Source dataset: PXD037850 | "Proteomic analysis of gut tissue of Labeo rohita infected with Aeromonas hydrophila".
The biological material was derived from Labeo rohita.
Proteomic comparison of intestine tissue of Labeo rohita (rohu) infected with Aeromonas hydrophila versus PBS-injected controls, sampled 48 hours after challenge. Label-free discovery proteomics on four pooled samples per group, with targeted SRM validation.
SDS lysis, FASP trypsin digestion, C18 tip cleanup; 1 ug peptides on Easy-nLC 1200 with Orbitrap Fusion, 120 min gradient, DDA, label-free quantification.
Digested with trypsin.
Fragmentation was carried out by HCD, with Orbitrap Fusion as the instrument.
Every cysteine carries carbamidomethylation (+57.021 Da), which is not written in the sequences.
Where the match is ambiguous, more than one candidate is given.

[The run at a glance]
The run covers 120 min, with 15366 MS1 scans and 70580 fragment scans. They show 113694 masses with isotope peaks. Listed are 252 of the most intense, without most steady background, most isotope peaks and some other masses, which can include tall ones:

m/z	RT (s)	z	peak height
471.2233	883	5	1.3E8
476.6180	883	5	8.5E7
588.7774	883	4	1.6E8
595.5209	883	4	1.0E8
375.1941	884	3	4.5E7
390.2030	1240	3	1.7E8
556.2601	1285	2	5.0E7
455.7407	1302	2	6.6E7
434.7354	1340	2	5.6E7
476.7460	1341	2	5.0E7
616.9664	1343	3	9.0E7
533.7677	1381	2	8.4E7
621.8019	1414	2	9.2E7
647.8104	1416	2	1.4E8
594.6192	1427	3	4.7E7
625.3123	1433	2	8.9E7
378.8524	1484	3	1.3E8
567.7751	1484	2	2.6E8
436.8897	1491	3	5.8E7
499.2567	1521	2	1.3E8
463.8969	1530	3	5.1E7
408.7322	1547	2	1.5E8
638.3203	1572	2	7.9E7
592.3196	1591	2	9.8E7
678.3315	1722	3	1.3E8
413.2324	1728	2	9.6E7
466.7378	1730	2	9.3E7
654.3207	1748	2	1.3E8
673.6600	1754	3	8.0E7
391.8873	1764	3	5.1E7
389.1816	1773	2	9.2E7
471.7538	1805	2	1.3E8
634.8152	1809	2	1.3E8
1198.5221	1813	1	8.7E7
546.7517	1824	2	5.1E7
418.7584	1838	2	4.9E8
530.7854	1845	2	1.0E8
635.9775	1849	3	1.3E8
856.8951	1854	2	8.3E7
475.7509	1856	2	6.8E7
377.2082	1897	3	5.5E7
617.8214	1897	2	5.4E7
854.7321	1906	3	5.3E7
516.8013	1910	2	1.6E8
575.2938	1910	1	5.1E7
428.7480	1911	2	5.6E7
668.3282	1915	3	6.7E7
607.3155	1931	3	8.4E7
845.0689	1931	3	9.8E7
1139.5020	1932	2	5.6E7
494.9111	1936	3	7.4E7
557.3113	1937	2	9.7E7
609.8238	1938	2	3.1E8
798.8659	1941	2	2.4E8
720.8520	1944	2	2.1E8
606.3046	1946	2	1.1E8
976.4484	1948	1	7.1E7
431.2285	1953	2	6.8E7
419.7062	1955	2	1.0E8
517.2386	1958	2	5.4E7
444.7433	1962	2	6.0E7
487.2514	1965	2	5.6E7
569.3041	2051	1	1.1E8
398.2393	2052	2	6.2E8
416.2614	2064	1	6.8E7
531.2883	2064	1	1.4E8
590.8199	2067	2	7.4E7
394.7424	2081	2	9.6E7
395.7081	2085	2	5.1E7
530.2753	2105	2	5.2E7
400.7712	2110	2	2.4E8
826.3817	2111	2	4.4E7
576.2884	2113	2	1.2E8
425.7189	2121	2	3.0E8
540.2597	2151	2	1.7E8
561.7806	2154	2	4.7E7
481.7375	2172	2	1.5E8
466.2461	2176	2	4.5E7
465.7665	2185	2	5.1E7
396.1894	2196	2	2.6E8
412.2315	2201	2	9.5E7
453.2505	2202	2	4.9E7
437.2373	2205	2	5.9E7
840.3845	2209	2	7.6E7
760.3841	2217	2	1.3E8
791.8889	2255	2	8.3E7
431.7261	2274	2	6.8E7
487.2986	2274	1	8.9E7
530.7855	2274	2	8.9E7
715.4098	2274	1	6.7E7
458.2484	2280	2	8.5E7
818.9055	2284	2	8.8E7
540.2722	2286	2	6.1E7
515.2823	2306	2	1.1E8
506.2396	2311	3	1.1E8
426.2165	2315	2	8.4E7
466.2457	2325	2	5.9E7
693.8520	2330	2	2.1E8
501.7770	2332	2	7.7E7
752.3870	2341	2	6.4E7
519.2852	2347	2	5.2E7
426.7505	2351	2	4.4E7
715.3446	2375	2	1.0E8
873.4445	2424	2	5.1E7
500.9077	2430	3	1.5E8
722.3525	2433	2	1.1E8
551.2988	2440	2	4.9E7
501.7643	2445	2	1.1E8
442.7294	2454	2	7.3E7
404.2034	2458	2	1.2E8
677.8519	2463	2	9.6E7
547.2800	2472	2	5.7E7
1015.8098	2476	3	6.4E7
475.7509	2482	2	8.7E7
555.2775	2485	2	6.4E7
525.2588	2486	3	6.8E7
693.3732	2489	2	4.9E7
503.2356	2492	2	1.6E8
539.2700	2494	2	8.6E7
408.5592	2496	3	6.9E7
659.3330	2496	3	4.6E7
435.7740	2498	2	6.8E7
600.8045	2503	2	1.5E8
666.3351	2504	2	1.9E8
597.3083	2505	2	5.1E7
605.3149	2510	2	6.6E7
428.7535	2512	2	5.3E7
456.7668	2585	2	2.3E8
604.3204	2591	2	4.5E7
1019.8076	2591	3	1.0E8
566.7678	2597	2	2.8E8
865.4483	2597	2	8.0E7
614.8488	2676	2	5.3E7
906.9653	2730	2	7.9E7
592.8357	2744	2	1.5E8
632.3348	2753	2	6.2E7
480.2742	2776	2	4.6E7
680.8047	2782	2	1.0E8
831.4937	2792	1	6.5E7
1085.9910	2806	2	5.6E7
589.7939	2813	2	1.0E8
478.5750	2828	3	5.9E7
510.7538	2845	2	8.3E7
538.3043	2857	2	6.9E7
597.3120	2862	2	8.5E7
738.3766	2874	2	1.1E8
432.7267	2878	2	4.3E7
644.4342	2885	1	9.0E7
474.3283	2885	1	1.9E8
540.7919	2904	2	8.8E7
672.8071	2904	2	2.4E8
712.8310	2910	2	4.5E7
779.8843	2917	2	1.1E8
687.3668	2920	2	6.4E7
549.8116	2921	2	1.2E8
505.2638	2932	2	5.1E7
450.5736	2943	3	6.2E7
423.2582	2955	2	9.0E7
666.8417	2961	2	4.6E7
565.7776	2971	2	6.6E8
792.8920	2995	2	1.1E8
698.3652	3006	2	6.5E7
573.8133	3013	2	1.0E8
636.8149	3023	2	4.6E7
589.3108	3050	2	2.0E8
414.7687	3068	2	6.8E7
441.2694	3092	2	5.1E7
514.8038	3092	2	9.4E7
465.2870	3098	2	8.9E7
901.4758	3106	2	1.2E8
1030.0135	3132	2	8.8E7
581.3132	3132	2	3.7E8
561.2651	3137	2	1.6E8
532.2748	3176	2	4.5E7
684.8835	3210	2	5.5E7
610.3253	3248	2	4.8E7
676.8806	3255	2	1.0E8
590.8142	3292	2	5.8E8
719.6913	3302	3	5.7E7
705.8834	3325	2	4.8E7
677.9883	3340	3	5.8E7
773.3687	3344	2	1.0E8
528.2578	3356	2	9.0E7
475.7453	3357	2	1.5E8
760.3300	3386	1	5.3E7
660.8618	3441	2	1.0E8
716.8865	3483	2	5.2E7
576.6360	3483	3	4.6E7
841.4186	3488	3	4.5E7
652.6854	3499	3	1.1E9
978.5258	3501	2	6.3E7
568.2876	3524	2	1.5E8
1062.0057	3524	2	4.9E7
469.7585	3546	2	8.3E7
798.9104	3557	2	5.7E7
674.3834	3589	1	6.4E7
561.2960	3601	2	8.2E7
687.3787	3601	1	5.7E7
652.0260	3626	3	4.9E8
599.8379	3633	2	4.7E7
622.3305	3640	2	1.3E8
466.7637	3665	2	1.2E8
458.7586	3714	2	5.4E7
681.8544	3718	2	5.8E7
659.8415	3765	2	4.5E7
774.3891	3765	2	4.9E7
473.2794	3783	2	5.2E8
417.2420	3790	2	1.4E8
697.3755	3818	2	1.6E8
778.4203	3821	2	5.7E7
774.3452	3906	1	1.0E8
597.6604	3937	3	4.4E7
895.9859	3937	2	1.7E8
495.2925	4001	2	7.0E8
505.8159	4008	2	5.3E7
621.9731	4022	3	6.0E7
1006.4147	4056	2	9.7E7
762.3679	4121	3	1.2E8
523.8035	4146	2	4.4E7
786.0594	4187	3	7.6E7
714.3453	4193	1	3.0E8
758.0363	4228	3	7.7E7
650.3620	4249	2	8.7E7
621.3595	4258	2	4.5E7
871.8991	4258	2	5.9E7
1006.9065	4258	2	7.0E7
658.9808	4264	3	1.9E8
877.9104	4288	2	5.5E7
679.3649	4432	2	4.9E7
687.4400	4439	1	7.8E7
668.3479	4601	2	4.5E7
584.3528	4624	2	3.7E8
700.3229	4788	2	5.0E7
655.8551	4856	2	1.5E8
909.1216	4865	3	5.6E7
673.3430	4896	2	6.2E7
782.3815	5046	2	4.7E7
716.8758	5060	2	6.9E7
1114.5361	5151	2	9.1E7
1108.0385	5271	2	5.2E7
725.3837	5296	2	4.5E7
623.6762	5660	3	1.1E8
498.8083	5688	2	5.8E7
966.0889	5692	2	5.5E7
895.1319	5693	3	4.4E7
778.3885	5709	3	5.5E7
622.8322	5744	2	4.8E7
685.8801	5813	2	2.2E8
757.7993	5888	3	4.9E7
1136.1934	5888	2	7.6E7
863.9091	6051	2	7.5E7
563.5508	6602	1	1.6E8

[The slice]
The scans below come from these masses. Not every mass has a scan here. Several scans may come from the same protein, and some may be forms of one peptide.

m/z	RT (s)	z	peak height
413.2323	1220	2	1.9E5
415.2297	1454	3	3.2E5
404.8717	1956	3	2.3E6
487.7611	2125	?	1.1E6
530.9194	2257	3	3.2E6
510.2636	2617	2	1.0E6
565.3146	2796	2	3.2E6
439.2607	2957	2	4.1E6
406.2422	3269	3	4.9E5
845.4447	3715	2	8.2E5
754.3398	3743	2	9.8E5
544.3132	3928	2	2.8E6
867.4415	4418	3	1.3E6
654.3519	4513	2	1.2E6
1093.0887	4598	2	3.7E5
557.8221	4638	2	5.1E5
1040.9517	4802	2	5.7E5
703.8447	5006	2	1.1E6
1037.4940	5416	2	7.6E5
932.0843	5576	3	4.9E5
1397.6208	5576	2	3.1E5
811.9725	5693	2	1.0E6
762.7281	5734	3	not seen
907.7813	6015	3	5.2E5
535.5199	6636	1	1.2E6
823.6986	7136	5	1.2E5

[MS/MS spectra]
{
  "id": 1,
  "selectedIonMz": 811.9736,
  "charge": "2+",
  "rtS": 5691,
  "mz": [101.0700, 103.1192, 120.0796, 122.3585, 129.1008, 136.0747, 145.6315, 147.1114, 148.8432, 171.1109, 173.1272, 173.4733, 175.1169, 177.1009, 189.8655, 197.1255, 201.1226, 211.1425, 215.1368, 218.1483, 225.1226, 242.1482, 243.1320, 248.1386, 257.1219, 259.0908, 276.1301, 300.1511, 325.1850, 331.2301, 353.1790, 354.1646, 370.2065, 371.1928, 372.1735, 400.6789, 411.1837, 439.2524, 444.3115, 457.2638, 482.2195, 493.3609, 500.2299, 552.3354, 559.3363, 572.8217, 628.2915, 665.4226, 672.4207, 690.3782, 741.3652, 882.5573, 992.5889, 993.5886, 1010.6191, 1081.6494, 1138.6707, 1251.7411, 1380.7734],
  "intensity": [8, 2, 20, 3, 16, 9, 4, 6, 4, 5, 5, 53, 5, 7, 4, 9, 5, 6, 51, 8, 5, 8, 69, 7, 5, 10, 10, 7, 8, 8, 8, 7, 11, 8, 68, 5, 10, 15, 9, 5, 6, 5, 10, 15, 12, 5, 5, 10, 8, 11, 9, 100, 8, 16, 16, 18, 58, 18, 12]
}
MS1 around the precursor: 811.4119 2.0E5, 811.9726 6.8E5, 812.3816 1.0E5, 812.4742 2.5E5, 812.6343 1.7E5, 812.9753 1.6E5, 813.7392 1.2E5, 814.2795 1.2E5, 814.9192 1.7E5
Best match: IEELGAQPLIDLIAK
Match probability: 0.99
Marked peaks: {"y8": 882.5573, "b2": 243.1320, "b3": 372.1735, "y11": 1138.6707, "a2": 215.1368, "y10": 1081.6494, "y12": 1251.7411, "y9-NH3": 993.5886, "y1-H2O": 129.1008, "y9": 1010.6191, "PLID internal": 439.2524, "PLIDL internal": 552.3354, "y5": 559.3363, "y13": 1380.7734, "LGAQ internal": 370.2065, "EE internal": 259.0908, "y4": 444.3115, "b7": 741.3652, "LGA internal": 242.1482, "y2": 218.1483, "immonium Q": 101.0700, "y6": 672.4207, "y3": 331.2301, "y9-H2O": 992.5889, "b3-H2O": 354.1646, "ELG internal": 300.1511, "PL internal": 211.1425, "y1": 147.1114, "y2-NH3": 201.1226, "GAQ internal": 257.1219, "b2-H2O": 225.1226, "LG internal": 171.1109}

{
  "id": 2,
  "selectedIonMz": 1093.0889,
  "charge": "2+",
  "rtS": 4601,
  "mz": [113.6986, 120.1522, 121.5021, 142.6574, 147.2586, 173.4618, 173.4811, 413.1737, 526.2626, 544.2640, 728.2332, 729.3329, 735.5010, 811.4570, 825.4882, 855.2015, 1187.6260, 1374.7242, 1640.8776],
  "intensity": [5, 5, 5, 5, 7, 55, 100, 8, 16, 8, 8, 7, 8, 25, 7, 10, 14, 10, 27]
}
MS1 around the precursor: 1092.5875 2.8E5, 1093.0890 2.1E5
Best match: AANSSLPVASVATGFPAGQTPLK isolated at M+1
Match probability: 0.60
Marked peaks: {"y17": 1640.8776, "y8": 811.4570, "b6-H2O": 526.2626, "y12": 1187.6260, "b6": 544.2640, "b5-H2O": 413.1737}

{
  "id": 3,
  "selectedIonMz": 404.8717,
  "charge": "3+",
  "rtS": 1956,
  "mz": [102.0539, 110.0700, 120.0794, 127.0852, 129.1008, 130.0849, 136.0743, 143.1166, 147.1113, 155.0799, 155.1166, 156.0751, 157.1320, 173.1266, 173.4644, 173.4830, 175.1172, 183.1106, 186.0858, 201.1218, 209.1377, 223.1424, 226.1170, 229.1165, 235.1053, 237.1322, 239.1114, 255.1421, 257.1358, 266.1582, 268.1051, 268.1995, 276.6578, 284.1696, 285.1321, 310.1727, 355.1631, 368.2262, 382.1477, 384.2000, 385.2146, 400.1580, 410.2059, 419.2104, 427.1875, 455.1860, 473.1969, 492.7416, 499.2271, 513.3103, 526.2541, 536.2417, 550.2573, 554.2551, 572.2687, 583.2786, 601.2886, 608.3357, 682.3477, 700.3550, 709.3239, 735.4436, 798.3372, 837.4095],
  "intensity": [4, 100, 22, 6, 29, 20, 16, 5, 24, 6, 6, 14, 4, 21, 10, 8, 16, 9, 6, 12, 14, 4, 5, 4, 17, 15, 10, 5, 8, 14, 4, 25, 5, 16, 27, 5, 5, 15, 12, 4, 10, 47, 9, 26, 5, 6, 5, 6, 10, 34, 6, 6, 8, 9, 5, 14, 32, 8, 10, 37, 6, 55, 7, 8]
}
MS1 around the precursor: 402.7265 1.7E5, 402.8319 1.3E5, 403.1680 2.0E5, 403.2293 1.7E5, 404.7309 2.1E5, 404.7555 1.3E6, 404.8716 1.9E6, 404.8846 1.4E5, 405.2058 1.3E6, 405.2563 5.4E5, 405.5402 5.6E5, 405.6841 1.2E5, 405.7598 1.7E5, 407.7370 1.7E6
Best match: LDFHVSETHK
Match probability: 0.99
Marked peaks: {"immonium H": 110.0700, "DFH internal": 400.1580, "y6": 700.3550, "y5": 601.2886, "y1-H2O": 129.1008, "y7(2+)": 419.2104, "y1": 147.1113, "immonium F": 120.0794, "y1-NH3": 130.0849, "y2": 284.1696, "y2-H2O": 266.1582, "y5-H2O": 583.2786, "a2": 201.1218, "y3": 385.2146, "DFHV internal": 499.2271, "y6-H2O": 682.3477, "y7-H2O(2+)": 410.2059, "y9(2+)": 550.2573, "y7": 837.4095, "SETH internal": 455.1860, "y8(2+)": 492.7416, "immonium E": 102.0539, "FHV internal": 384.2000, "b2": 229.1165}

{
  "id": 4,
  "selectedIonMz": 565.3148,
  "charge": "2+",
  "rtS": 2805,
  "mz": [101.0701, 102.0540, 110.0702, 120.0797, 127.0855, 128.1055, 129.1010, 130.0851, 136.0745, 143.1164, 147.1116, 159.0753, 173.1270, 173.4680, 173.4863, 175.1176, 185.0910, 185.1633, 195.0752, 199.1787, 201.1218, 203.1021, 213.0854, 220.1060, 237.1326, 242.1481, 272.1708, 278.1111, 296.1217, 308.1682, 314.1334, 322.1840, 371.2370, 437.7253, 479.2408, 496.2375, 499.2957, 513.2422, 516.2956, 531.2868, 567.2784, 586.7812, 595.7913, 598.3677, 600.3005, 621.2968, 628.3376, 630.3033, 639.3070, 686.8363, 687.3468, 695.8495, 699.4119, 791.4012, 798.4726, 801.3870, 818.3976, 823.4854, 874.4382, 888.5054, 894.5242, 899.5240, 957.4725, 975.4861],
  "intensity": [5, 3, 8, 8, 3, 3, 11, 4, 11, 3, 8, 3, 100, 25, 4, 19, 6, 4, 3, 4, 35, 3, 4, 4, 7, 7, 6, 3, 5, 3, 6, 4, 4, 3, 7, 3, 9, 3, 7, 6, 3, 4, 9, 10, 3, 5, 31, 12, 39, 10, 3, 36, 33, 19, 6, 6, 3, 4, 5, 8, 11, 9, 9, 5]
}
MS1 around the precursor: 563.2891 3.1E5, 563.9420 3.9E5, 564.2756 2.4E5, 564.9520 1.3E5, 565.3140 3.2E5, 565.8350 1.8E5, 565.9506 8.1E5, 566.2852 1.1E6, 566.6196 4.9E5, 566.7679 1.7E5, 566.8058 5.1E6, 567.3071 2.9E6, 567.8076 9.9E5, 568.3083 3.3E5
Best match: ETTVTVQVPR
Match probability: 0.99
Marked peaks: {"y6": 699.4119, "y1": 175.1176, "y5": 598.3677, "y4": 499.2957, "y8": 899.5240, "y2": 272.1708, "y7": 798.4726, "b3-H2O": 314.1334, "immonium Q": 101.0701, "y3": 371.2370, "b2-H2O": 213.0854, "a2": 203.1021, "a1": 102.0540}

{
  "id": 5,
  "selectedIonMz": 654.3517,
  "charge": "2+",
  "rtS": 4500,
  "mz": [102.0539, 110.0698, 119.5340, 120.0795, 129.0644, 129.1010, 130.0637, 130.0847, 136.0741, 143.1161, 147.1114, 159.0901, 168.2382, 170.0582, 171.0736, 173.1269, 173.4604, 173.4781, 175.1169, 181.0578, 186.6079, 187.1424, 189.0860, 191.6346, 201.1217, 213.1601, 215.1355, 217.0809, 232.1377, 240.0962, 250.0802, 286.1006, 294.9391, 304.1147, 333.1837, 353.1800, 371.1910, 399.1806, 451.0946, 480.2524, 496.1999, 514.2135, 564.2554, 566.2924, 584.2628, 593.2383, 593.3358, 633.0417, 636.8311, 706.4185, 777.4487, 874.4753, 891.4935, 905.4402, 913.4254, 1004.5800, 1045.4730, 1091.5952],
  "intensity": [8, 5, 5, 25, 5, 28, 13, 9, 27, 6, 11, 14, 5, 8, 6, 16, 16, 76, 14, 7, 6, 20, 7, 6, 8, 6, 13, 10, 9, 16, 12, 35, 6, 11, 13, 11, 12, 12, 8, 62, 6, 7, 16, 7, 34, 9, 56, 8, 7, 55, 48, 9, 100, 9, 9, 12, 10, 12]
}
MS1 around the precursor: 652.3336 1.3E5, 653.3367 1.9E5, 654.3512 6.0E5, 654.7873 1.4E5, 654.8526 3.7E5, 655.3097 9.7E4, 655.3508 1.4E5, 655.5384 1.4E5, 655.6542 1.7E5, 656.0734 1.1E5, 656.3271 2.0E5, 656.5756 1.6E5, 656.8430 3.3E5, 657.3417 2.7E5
Best match: ESSINALIFTGR
Match probability: 0.99
Marked peaks: {"y8": 891.4935, "y4": 480.2524, "y5": 593.3358, "y6": 706.4185, "y7": 777.4487, "b3-H2O": 286.1006, "b6-H2O": 584.2628, "immonium F": 120.0795, "SI-CO internal": 173.1269, "y1": 175.1169, "y3": 333.1837, "y10": 1091.5952, "y9": 1004.5800, "b4-H2O": 399.1806, "b3": 304.1147, "b2": 217.0809, "y2": 232.1377, "y8-NH3": 874.4753, "a1": 102.0539, "SI internal": 201.1217, "b5-NH3": 514.2135, "a2": 189.0860}

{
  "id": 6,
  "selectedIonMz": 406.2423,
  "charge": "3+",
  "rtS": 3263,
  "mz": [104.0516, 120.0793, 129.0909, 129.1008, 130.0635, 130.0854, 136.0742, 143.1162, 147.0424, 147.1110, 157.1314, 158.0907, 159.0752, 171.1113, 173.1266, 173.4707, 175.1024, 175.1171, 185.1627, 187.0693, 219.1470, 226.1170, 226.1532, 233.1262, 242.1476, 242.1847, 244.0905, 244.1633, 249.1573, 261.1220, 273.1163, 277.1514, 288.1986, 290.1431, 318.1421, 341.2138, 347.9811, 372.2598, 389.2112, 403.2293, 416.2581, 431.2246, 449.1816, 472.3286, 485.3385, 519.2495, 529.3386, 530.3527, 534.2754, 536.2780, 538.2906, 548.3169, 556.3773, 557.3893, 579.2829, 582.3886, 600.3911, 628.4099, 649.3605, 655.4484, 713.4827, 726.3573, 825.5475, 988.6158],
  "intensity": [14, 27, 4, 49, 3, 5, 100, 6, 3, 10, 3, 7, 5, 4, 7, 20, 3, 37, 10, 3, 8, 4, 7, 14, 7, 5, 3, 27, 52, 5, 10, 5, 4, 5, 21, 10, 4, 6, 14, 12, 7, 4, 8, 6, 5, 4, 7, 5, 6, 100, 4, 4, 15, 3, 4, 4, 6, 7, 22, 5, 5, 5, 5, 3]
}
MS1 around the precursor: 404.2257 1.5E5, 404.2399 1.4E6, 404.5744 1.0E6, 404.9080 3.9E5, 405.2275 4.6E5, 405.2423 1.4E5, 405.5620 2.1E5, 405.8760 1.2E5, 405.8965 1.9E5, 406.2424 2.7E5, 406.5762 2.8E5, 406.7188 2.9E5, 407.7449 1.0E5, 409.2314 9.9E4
Best match: MPYGIVALKPK
Match probability: 0.99
Marked peaks: {"immonium Y": 136.0742, "y1-H2O": 129.1008, "y2": 244.1633, "PYG internal": 318.1421, "y5": 556.3773, "immonium M": 104.0516, "y1": 147.1110, "GIVA internal": 341.2138, "b4": 449.1816, "y2-H2O": 226.1532, "y3": 372.2598, "y6": 655.4484, "y4": 485.3385, "y8": 825.5475, "y1-NH3": 130.0854, "PYGI internal": 431.2246, "y9": 988.6158}

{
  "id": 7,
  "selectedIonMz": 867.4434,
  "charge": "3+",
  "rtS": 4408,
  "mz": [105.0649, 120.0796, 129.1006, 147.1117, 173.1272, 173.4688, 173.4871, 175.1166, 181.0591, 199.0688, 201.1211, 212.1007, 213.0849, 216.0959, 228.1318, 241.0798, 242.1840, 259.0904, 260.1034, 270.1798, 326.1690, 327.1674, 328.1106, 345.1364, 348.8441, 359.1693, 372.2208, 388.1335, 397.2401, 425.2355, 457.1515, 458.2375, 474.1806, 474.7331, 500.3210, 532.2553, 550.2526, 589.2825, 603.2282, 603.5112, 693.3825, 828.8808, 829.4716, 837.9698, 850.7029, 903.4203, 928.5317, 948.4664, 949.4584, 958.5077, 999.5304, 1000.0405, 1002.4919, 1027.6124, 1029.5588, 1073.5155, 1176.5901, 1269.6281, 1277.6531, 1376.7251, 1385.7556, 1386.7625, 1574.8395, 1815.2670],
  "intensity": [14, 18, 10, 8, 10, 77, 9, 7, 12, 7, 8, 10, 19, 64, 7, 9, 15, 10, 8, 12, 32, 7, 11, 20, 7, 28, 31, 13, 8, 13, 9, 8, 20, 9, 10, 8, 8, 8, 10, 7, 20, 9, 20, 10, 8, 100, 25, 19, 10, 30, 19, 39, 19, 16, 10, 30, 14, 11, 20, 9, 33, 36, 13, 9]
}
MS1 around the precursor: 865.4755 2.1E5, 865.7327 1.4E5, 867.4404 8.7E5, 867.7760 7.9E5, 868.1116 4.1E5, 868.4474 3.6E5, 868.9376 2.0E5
Best match: SQEEEPDIVSTPNFVVEVTKPGAK
Match probability: 0.90
Marked peaks: {"b2": 216.0959, "y19(2+)+i": 1000.0405, "y13+i": 1386.7625, "y13": 1385.7556, "PDI internal": 326.1690, "y4": 372.2208, "PNF internal": 359.1693, "y9": 928.5317, "b3": 345.1364, "b4": 474.1806, "y13(2+)": 693.3825, "y8": 829.4716, "y19(2+)": 999.5304, "immonium F": 120.0796, "y10": 1027.6124, "EEE internal": 388.1335, "PDIV internal": 425.2355, "b3-NH3": 328.1106, "y1-H2O": 129.1006, "b5": 603.2282, "y5": 500.3210, "b4-NH3": 457.1515, "y2-NH3": 201.1211, "y1": 147.1117, "PNFV internal": 458.2375, "b2-NH3": 199.0688}

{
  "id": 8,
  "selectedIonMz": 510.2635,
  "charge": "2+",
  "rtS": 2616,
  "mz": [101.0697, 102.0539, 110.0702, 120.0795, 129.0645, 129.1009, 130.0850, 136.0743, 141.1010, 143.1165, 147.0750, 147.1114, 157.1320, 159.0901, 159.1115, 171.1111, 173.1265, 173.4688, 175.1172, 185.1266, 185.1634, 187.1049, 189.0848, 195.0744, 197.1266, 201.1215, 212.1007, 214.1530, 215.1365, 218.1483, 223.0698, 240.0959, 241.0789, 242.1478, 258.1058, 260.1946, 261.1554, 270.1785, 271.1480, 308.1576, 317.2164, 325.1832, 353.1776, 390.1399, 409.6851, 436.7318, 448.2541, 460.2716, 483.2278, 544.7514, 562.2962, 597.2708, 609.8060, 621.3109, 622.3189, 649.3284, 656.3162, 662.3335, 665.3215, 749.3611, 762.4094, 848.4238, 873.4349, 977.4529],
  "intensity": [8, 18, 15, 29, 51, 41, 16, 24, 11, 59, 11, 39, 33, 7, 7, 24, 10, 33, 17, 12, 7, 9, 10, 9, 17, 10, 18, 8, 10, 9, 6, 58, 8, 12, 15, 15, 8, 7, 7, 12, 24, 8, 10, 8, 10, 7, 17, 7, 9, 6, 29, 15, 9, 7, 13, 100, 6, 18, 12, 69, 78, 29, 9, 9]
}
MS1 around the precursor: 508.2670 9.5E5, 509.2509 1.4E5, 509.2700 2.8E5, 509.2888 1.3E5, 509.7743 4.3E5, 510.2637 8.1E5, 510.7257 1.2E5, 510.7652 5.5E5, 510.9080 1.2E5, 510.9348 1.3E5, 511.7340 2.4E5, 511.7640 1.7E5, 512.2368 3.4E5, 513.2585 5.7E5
Best match: EQLSNMGLK
Match probability: 0.99
Marked peaks: {"y6": 649.3284, "y7": 762.4094, "b2-H2O": 240.0959, "y1-H2O": 129.1009, "y1": 147.1114, "y5": 562.2962, "y3": 317.2164, "a1": 102.0539, "y4": 448.2541, "y1-NH3": 130.0850, "y2": 260.1946, "b2": 258.1058, "b3-H2O": 353.1776, "y8-NH3": 873.4349, "b2-NH3": 241.0789, "immonium Q": 101.0697, "SNMG internal": 390.1399, "y8-H2O(2+)": 436.7318}
Further peaks fit a co-eluting peptide: GLVSSDELAK, 2+, precursor 509.77. Ions: b2 171.1111, y2 218.1483, b3 270.1785, y4 460.2716, y6 662.3335, y7 749.3611, y8 848.4238

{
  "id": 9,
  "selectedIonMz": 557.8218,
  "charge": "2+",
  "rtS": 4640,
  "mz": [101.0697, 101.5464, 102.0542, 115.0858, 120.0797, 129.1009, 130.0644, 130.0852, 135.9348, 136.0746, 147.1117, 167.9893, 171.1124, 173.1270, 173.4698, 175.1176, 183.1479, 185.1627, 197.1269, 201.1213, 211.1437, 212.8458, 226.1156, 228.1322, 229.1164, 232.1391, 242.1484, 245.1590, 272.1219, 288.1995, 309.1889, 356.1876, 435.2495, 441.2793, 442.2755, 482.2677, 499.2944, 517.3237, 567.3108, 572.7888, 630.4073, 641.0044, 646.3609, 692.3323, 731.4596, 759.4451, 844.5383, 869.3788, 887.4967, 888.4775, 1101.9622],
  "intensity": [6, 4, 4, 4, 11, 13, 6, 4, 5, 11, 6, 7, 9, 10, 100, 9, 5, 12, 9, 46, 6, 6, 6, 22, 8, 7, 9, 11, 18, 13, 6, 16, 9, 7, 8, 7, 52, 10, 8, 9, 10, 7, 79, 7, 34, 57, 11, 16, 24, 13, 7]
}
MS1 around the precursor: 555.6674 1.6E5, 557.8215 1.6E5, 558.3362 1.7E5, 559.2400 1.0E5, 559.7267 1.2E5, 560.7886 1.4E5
Best match: GGIQLFGPLGR
Match probability: 0.99
Marked peaks: {"y6": 646.3609, "y7": 759.4451, "y5": 499.2944, "y8": 887.4967, "b3": 228.1322, "b4": 356.1876, "immonium F": 120.0797, "y1": 175.1176, "y4": 442.2755, "y2": 232.1391, "y5-NH3": 482.2677, "immonium Q": 101.0697}

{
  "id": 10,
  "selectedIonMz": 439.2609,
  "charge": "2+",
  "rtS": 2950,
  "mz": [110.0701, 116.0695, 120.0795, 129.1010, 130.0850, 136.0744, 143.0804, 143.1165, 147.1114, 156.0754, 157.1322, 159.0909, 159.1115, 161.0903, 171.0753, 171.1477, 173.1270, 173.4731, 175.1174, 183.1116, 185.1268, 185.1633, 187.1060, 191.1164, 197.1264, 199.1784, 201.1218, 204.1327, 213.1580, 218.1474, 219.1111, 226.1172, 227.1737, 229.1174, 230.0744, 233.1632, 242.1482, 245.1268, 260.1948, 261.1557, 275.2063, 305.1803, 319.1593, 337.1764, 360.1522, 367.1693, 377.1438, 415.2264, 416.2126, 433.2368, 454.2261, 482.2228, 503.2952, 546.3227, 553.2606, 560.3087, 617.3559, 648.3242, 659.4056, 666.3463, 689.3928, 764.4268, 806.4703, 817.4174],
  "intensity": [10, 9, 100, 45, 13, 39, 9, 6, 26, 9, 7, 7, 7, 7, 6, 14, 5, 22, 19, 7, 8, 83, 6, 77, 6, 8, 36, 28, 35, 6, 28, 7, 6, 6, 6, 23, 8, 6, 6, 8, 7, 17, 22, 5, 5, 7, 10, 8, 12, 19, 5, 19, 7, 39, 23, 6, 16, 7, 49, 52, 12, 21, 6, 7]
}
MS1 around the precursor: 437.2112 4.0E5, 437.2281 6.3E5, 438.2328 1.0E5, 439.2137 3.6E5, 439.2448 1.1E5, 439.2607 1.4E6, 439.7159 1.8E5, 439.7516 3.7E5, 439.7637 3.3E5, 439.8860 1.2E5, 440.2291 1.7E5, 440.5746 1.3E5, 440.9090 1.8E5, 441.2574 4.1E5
Best match: AFLLQSAK
Match probability: 0.98
Marked peaks: {"immonium F": 120.0795, "a2": 191.1164, "y6": 659.4056, "y1-H2O": 129.1010, "y5": 546.3227, "y2-NH3": 201.1218, "b2": 219.1111, "y1": 147.1114, "y4": 433.2368, "y3": 305.1803, "y1-NH3": 130.0850, "y4-NH3": 416.2126, "y4-H2O": 415.2264, "y2": 218.1474, "y7": 806.4703}

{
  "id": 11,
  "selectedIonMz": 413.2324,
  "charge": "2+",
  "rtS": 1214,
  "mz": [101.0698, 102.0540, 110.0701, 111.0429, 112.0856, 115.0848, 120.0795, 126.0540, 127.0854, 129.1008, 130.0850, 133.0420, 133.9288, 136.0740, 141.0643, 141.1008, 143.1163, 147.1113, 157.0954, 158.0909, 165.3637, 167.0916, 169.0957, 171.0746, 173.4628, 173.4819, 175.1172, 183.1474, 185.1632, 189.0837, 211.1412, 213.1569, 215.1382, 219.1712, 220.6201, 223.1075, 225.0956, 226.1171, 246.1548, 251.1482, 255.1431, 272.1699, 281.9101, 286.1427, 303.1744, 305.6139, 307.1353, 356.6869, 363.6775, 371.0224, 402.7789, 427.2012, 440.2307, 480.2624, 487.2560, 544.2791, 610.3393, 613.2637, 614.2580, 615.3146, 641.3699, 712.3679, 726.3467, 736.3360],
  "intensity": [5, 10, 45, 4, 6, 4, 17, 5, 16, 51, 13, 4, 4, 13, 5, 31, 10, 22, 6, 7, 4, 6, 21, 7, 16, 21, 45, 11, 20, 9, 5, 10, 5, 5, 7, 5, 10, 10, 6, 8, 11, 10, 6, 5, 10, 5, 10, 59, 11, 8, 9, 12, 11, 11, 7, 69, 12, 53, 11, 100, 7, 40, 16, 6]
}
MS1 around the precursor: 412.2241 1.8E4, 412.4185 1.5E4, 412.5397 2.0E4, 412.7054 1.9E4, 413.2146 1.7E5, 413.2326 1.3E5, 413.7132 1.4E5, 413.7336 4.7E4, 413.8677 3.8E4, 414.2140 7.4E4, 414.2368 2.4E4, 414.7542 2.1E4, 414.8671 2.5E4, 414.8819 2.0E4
Best match: IPAGTNPR
Match probability: 0.99
Marked peaks: {"y6": 615.3146, "y5": 544.2791, "y7(2+)": 356.6869, "y1": 175.1172, "y7": 712.3679, "a2": 183.1474, "y2-NH3": 255.1431, "PAG internal": 226.1171, "y2": 272.1699, "y4": 487.2560, "y1-NH3": 158.0909, "immonium R-NH3": 112.0856, "b2": 211.1412}

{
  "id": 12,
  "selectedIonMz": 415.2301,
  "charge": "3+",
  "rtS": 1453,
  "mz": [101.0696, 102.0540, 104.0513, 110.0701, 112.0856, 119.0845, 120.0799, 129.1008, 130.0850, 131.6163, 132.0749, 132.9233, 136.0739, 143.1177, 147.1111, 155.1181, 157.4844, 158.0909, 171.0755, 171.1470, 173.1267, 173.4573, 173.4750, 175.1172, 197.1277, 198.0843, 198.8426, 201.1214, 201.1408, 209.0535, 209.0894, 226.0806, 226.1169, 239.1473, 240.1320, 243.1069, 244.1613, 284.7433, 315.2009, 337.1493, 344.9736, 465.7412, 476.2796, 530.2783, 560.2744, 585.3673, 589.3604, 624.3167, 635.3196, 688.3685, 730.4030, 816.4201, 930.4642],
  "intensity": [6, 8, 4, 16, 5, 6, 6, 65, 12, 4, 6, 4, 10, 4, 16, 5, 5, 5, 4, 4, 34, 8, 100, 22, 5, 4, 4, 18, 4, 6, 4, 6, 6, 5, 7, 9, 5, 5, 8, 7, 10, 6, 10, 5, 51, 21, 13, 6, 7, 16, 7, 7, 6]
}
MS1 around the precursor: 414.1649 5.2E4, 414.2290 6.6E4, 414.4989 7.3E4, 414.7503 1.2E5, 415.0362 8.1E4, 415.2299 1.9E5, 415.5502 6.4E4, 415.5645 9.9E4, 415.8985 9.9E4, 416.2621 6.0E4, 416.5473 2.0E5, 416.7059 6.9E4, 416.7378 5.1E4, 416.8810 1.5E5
Best match: ISLNQKPNSSR
Match probability: 0.99
Marked peaks: {"y5": 560.2744, "a2": 173.1267, "y1": 175.1172, "b2": 201.1214, "y6": 688.3685, "y7": 816.4201, "immonium Q": 101.0696, "y8(2+)": 465.7412, "y8": 930.4642, "y1-NH3": 158.0909, "immonium R-NH3": 112.0856}

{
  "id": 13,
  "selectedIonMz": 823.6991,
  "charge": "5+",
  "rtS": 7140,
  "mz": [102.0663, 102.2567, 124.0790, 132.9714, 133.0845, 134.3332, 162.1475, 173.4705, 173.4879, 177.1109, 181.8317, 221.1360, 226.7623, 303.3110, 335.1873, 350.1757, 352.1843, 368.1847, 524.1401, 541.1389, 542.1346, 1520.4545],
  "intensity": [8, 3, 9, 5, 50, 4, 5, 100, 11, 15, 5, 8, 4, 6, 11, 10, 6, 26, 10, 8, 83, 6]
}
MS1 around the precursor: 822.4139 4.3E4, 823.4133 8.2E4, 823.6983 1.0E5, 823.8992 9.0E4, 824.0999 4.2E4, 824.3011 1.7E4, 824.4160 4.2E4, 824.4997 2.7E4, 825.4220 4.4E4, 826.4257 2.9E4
Best match: no peptide assigned

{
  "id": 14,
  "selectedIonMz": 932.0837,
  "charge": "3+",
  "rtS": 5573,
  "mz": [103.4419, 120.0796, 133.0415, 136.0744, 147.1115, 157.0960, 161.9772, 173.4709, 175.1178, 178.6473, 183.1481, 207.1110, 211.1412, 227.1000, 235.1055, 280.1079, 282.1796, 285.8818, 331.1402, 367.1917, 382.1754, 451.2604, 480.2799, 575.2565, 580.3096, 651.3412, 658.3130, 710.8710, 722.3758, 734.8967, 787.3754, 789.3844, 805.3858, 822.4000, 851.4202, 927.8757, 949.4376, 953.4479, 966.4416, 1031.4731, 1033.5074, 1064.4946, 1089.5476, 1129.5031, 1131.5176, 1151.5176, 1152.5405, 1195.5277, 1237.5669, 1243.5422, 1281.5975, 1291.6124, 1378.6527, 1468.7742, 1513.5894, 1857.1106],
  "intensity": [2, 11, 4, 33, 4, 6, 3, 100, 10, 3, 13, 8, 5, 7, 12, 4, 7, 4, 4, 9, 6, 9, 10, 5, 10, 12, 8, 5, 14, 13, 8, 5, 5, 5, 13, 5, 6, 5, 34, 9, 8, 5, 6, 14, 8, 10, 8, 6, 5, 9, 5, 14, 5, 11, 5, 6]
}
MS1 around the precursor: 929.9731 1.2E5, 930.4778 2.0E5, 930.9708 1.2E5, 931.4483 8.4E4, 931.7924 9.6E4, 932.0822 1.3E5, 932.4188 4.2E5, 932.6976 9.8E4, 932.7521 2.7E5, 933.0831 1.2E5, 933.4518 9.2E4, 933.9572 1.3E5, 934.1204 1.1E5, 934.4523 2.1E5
Best match: SPLSICFPEYAGDNNYDEAAEYIR
Match probability: 0.99
Marked peaks: {"y8": 966.4416, "immonium Y": 136.0744, "y6": 722.3758, "y9": 1129.5031, "y7": 851.4202, "PL-CO internal": 183.1481, "YA internal": 235.1055, "y5": 651.3412, "immonium F": 120.0796, "b5-H2O": 480.2799, "y4": 580.3096, "y1": 175.1178, "y10": 1243.5422, "b9": 1031.4731, "b4-H2O": 367.1917, "y3": 451.2604, "YA-CO internal": 207.1110, "b6": 658.3130, "b7-H2O": 787.3754, "PE internal": 227.1000, "a2": 157.0960, "b7": 805.3858, "PL internal": 211.1412, "immonium C(cam)": 133.0415}

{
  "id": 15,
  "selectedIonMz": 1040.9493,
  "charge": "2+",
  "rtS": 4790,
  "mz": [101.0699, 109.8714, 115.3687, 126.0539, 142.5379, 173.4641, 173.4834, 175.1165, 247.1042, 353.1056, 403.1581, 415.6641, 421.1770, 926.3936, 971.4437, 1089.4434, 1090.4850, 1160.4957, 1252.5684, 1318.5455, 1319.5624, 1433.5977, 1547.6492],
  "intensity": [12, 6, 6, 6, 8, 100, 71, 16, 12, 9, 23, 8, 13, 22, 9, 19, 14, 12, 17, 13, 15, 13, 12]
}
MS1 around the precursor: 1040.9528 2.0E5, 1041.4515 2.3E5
Best match: EYQLNDSAAYYLNDMDR
Match probability: 0.90
Marked peaks: {"b3-H2O": 403.1581, "y7": 926.3936, "y8": 1089.4434, "y1": 175.1165, "b11": 1318.5455, "y12": 1433.5977, "b3": 421.1770, "immonium Q": 101.0699, "y9": 1160.4957, "y13": 1547.6492}

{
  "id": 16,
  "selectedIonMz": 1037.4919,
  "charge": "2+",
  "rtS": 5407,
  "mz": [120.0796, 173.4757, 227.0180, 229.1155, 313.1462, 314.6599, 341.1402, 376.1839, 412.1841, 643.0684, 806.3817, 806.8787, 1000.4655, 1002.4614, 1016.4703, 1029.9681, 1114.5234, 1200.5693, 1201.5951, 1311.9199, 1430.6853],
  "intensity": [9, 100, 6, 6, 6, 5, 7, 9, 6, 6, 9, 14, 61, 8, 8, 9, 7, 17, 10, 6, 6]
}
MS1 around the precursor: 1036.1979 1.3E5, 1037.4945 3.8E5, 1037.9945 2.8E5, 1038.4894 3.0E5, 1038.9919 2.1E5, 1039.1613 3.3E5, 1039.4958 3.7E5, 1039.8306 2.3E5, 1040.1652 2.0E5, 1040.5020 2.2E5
Best match: DLFSPENASLPGMVADEGPK
Match probability: 0.90
Marked peaks: {"y10": 1000.4655, "y12": 1200.5693, "y16(2+)+i": 806.8787, "immonium F": 120.0796, "y16(2+)": 806.3817, "b3": 376.1839, "PEN internal": 341.1402, "b2": 229.1155}

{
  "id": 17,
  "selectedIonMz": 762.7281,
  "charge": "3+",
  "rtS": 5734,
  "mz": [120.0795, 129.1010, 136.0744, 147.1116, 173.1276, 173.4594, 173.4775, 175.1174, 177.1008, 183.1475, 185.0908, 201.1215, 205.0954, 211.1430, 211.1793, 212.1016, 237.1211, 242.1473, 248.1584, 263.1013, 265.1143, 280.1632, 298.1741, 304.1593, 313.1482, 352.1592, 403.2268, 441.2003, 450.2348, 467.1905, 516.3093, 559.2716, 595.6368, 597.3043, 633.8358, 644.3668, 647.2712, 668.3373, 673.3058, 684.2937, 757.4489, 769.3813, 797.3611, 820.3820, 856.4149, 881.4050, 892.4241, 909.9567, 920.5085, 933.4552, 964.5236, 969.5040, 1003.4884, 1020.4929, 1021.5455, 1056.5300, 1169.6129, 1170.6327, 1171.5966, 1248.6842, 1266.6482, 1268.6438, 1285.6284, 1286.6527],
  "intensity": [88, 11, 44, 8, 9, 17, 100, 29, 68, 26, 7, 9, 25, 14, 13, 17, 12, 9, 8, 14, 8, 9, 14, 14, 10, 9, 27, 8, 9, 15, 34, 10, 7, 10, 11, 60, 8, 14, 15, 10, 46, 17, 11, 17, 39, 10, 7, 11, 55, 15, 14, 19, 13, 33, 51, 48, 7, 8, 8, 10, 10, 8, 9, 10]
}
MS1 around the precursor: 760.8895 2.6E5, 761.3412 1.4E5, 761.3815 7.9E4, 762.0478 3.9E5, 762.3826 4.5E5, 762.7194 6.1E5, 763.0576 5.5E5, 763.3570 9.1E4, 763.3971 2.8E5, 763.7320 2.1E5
Best match: SDDKNIFLSPISISTAFAMTK
Match probability: 0.99
Marked peaks: {"immonium F": 120.0795, "y10": 1056.5300, "y8": 856.4149, "b9": 1020.4929, "y9": 969.5040, "y7": 769.3813, "b7": 820.3820, "b8": 933.4552, "b6": 673.3058, "LSP internal": 298.1741, "y6": 668.3373, "y1-H2O": 129.1010, "y12(2+)": 633.8358, "b17-H2O(2+)": 909.9567, "y5": 597.3043, "b10(2+)": 559.2716, "y4": 450.2348, "LSP-H2O internal": 280.1632, "y2": 248.1584, "y1": 147.1116, "y11": 1169.6129}
Further peaks fit a co-eluting peptide: GFFDPNTQENLTYLQLVER, 3+, precursor 762.05. Ions: y1 175.1174, b2 205.0954, y2 304.1593, y3 403.2268, b4 467.1905, y4 516.3093, y5 644.3668, y6 757.4489, y7 920.5085, y10 1248.6842

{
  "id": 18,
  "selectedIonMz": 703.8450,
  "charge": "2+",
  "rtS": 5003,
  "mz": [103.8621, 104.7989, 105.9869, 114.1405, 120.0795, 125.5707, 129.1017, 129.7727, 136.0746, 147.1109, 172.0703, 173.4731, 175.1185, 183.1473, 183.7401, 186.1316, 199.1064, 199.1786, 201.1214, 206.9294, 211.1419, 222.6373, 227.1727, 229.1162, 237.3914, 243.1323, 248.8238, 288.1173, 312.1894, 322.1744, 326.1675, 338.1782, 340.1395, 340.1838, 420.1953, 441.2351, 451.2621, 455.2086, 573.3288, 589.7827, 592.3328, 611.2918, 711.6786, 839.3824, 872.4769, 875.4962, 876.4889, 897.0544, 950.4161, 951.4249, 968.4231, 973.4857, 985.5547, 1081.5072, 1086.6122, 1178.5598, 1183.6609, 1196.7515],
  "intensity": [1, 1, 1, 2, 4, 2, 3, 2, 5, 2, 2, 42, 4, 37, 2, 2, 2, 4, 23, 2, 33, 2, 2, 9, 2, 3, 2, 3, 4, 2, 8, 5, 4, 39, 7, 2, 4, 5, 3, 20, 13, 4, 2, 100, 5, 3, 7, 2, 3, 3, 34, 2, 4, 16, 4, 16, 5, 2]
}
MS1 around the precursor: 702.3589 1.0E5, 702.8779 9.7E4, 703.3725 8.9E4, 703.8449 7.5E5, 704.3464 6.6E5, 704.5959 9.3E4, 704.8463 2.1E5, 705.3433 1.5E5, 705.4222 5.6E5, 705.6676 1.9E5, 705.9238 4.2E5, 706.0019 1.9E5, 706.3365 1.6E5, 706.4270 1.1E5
Best match: DLPLEPMCIYR
Match probability: 0.99
Marked peaks: {"y6": 839.3824, "PLE internal": 340.1838, "LP-CO internal": 183.1473, "y7": 968.4231, "LP internal": 211.1419, "a2": 201.1214, "y9(2+)": 589.7827, "y8": 1081.5072, "y9": 1178.5598, "b2": 229.1162, "b3": 326.1675, "y6(2+)": 420.1953, "y2": 338.1782, "immonium Y": 136.0746, "y4": 611.2918, "y1": 175.1185, "y3": 451.2621, "y7-H2O+i": 951.4249, "y7-H2O": 950.4161, "LE internal": 243.1323, "PLE-H2O internal": 322.1744}

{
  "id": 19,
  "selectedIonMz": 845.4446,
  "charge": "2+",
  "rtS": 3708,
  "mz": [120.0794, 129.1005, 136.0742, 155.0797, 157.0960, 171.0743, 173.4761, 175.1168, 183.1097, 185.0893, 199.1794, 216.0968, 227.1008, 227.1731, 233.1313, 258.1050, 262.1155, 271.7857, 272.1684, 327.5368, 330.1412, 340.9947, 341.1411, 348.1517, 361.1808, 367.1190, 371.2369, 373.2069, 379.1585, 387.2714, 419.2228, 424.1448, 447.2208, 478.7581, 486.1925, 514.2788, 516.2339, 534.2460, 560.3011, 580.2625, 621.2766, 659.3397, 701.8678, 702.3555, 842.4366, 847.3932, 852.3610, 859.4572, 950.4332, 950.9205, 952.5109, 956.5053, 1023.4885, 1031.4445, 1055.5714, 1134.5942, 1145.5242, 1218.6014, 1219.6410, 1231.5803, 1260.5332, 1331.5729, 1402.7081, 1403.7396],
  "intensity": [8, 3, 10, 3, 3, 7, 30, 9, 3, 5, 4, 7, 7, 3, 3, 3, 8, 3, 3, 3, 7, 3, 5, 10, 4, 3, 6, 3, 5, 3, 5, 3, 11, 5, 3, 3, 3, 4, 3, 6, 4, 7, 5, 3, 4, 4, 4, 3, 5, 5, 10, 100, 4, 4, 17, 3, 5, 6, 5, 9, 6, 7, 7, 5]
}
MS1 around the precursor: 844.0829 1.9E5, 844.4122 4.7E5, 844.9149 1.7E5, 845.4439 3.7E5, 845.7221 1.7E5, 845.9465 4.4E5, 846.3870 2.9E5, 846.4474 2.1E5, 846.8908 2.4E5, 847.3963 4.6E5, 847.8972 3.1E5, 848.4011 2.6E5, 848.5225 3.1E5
Best match: ISSPSYVPTQQDVLR
Match probability: 0.99
Marked peaks: {"y8": 956.5053, "y9": 1055.5714, "PSYV internal": 447.2208, "immonium Y": 136.0742, "PSY internal": 348.1517, "y1": 175.1168, "PSY-H2O internal": 330.1412, "b13": 1402.7081, "y8(2+)": 478.7581, "y12(2+)": 701.8678, "y7-NH3": 842.4366, "y7": 859.4572, "b2-H2O": 183.1097, "y3": 387.2714}

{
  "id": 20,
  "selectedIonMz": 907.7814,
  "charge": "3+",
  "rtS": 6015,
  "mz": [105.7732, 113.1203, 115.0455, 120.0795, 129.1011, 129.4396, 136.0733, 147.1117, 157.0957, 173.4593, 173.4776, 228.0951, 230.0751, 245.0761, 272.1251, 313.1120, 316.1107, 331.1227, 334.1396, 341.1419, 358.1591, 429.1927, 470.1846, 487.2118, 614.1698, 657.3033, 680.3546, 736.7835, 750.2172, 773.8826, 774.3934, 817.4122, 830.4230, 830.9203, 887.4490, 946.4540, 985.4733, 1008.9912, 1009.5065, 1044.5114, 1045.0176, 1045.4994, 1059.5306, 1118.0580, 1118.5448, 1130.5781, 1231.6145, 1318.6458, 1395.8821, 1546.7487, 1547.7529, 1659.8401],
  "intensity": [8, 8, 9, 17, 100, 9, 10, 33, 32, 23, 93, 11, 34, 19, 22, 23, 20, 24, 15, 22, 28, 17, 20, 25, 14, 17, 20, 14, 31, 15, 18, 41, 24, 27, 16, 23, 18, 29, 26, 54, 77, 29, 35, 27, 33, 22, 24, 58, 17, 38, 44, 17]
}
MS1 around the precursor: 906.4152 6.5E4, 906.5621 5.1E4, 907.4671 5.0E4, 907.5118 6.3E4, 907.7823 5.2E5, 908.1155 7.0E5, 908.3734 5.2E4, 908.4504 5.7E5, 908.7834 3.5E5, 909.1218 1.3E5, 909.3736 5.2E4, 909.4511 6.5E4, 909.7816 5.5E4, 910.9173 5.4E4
Best match: GVDNTFADELIDLSTALEHQEYIK
Match probability: 0.99
Marked peaks: {"a2": 129.1011, "y18(2+)+i": 1045.0176, "y11": 1318.6458, "y18(2+)": 1044.5114, "y13+i": 1547.7529, "y6": 817.4122, "y13": 1546.7487, "y8": 1059.5306, "DN internal": 230.0751, "y1": 147.1117, "b2": 157.0957, "y17(2+)": 1008.9912, "DEL internal": 358.1591, "y14(2+)+i": 830.9203, "y19(2+)": 1118.0580, "b5": 487.2118, "y14(2+)": 830.4230, "y10": 1231.6145, "DNT internal": 331.1227, "y7": 946.4540, "DNT-H2O internal": 313.1120, "y9": 1130.5781, "b3": 272.1251, "y5": 680.3546, "b5-NH3": 470.1846, "ADE internal": 316.1107, "DE internal": 245.0761, "ADEL internal": 429.1927, "y14": 1659.8401, "immonium F": 120.0795, "y13(2+)": 773.8826, "immonium Y": 136.0733}

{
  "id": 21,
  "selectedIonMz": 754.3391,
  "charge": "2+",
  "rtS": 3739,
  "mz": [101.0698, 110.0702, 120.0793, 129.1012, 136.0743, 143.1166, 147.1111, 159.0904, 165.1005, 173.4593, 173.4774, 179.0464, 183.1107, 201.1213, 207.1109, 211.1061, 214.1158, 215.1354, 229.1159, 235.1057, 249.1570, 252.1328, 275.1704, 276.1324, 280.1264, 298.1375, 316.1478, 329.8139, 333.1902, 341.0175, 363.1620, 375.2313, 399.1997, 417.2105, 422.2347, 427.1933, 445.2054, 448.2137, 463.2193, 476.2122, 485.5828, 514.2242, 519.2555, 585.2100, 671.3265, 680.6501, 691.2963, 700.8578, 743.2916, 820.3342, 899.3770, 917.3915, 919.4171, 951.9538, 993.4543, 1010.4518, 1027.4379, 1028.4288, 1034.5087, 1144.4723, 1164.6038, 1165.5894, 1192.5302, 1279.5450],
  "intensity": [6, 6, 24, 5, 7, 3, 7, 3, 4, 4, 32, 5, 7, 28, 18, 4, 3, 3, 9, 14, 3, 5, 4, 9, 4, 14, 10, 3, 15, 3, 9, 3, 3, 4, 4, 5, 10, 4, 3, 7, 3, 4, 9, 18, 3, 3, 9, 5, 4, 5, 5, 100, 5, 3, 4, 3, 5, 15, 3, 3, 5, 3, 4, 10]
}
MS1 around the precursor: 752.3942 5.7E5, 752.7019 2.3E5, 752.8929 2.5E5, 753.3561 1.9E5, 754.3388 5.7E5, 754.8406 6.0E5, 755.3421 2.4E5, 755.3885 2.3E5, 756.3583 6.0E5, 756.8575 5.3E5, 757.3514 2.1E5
Best match: EVSFQPEGDADWK
Match probability: 0.99
Marked peaks: {"y8": 917.3915, "a2": 201.1213, "immonium F": 120.0793, "SF-CO internal": 207.1109, "PEGDAD internal": 585.2100, "y9-NH3": 1028.4288, "y2": 333.1902, "SF internal": 235.1057, "b3-H2O": 298.1375, "b3": 316.1478, "y11": 1279.5450, "b4-H2O": 445.2054, "y6": 691.2963, "FQ internal": 276.1324, "b2": 229.1159, "SFQ internal": 363.1620, "y4": 519.2555, "y1": 147.1111, "immonium Q": 101.0698, "y7": 820.3342, "y1-H2O": 129.1012, "y8-H2O": 899.3770, "y9-H2O": 1027.4379, "b2-H2O": 211.1061, "y9-H2O(2+)": 514.2242, "y3": 448.2137, "y10": 1192.5302, "immonium W": 159.0904, "b4": 463.2193}

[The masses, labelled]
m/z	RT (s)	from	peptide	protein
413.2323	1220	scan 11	IPAGTNPR	Antithrombin-III (A0A498MH64)
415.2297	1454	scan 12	ISLNQKPNSSR	LIM domain only 7-like isoform X7 (A0A498MEA4)
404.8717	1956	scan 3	LDFHVSETHK	Antithrombin-III (A0A498MH64)
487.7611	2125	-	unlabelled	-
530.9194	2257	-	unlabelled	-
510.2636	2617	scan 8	EQLSNMGLK	Antithrombin-III (A0A498MH64)
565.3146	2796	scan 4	ETTVTVQVPR	Antithrombin-III (A0A498MH64)
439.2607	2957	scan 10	AFLLQSAK	LIM domain only 7-like isoform X7 (A0A498MEA4)
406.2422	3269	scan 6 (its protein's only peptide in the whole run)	MPYGIVALKPK	NADH dehydrogenase [ubiquinone] 1 beta subcomplex subunit 6 (A0A498N6U0) (rests on one peptide)
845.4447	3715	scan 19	ISSPSYVPTQQDVLR	a variant or close relative of Guanine nucleotide-binding protein G(i) subunit alpha-2 (A0A498NS01)
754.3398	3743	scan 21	EVSFQPEGDADWK	Complement component 1 Q subcomponent-binding protein, mitochondrial (A0A498NKL6)
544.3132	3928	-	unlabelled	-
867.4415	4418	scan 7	SQEEEPDIVSTPNFVVEVTKPGAK	Complement component 1 Q subcomponent-binding protein, mitochondrial (A0A498NKL6)
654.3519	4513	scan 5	ESSINALIFTGR	Antithrombin-III (A0A498MH64)
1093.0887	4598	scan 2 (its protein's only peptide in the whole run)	AANSSLPVASVATGFPAGQTPLK isolated at M+1 (uncertain)	Deoxyribose-phosphate aldolase (A0A498MK68), if the peptide is right (rests on one peptide)
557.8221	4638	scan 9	GGIQLFGPLGR	endothelin-converting enzyme 1 (A0A498LV26)
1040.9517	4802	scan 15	EYQLNDSAAYYLNDMDR	Guanine nucleotide-binding protein G(i) subunit alpha-2 (A0A498NS01)
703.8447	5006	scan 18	DLPLEPMCIYR	Antithrombin-III (A0A498MH64)
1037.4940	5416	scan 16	DLFSPENASLPGMVADEGPK	Antithrombin-III (A0A498MH64)
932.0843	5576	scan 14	SPLSICFPEYAGDNNYDEAAEYIR	Guanine nucleotide-binding protein G(i) subunit alpha-2 (A0A498NS01)
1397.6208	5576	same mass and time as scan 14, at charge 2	SPLSICFPEYAGDNNYDEAAEYIR	Guanine nucleotide-binding protein G(i) subunit alpha-2 (A0A498NS01)
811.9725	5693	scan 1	IEELGAQPLIDLIAK	endothelin-converting enzyme 1 (A0A498LV26)
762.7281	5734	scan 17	SDDKNIFLSPISISTAFAMTK	Antithrombin-III (A0A498MH64)
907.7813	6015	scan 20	GVDNTFADELIDLSTALEHQEYIK	Complement component 1 Q subcomponent-binding protein, mitochondrial (A0A498NKL6)
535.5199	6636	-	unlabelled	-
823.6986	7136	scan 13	unlabelled	-

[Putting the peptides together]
- Scans 1 and 9: 2 peptides of endothelin-converting enzyme 1 (ROHU_029939, A0A498LV26). These scans cover residues 37-47 and 179-193 of its 1137 residues.
- Scans 3, 4, 5, 8, 11, 16, 17 and 18: 8 peptides of Antithrombin-III (ROHU_025022, A0A498MH64). These scans cover residues 31-41, 56-63, 87-107, 253-262, 330-339, 350-378 and 431-442 of its 450 residues.
- Scans 7, 20 and 21: 3 peptides of Complement component 1 Q subcomponent-binding protein, mitochondrial (ROHU_004635, A0A498NKL6). These scans cover residues 150-173, 203-215 and 242-265 of its 277 residues.
- Scans 10 and 12: 2 peptides of LIM domain only 7-like isoform X7 (ROHU_007823, A0A498MEA4). These scans cover residues 126-133 and 1316-1326 of its 1928 residues.
- Scans 14, 15 and 19: 3 peptides of Guanine nucleotide-binding protein G(i) subunit alpha-2 (ROHU_015040, A0A498NS01) or of its close relatives.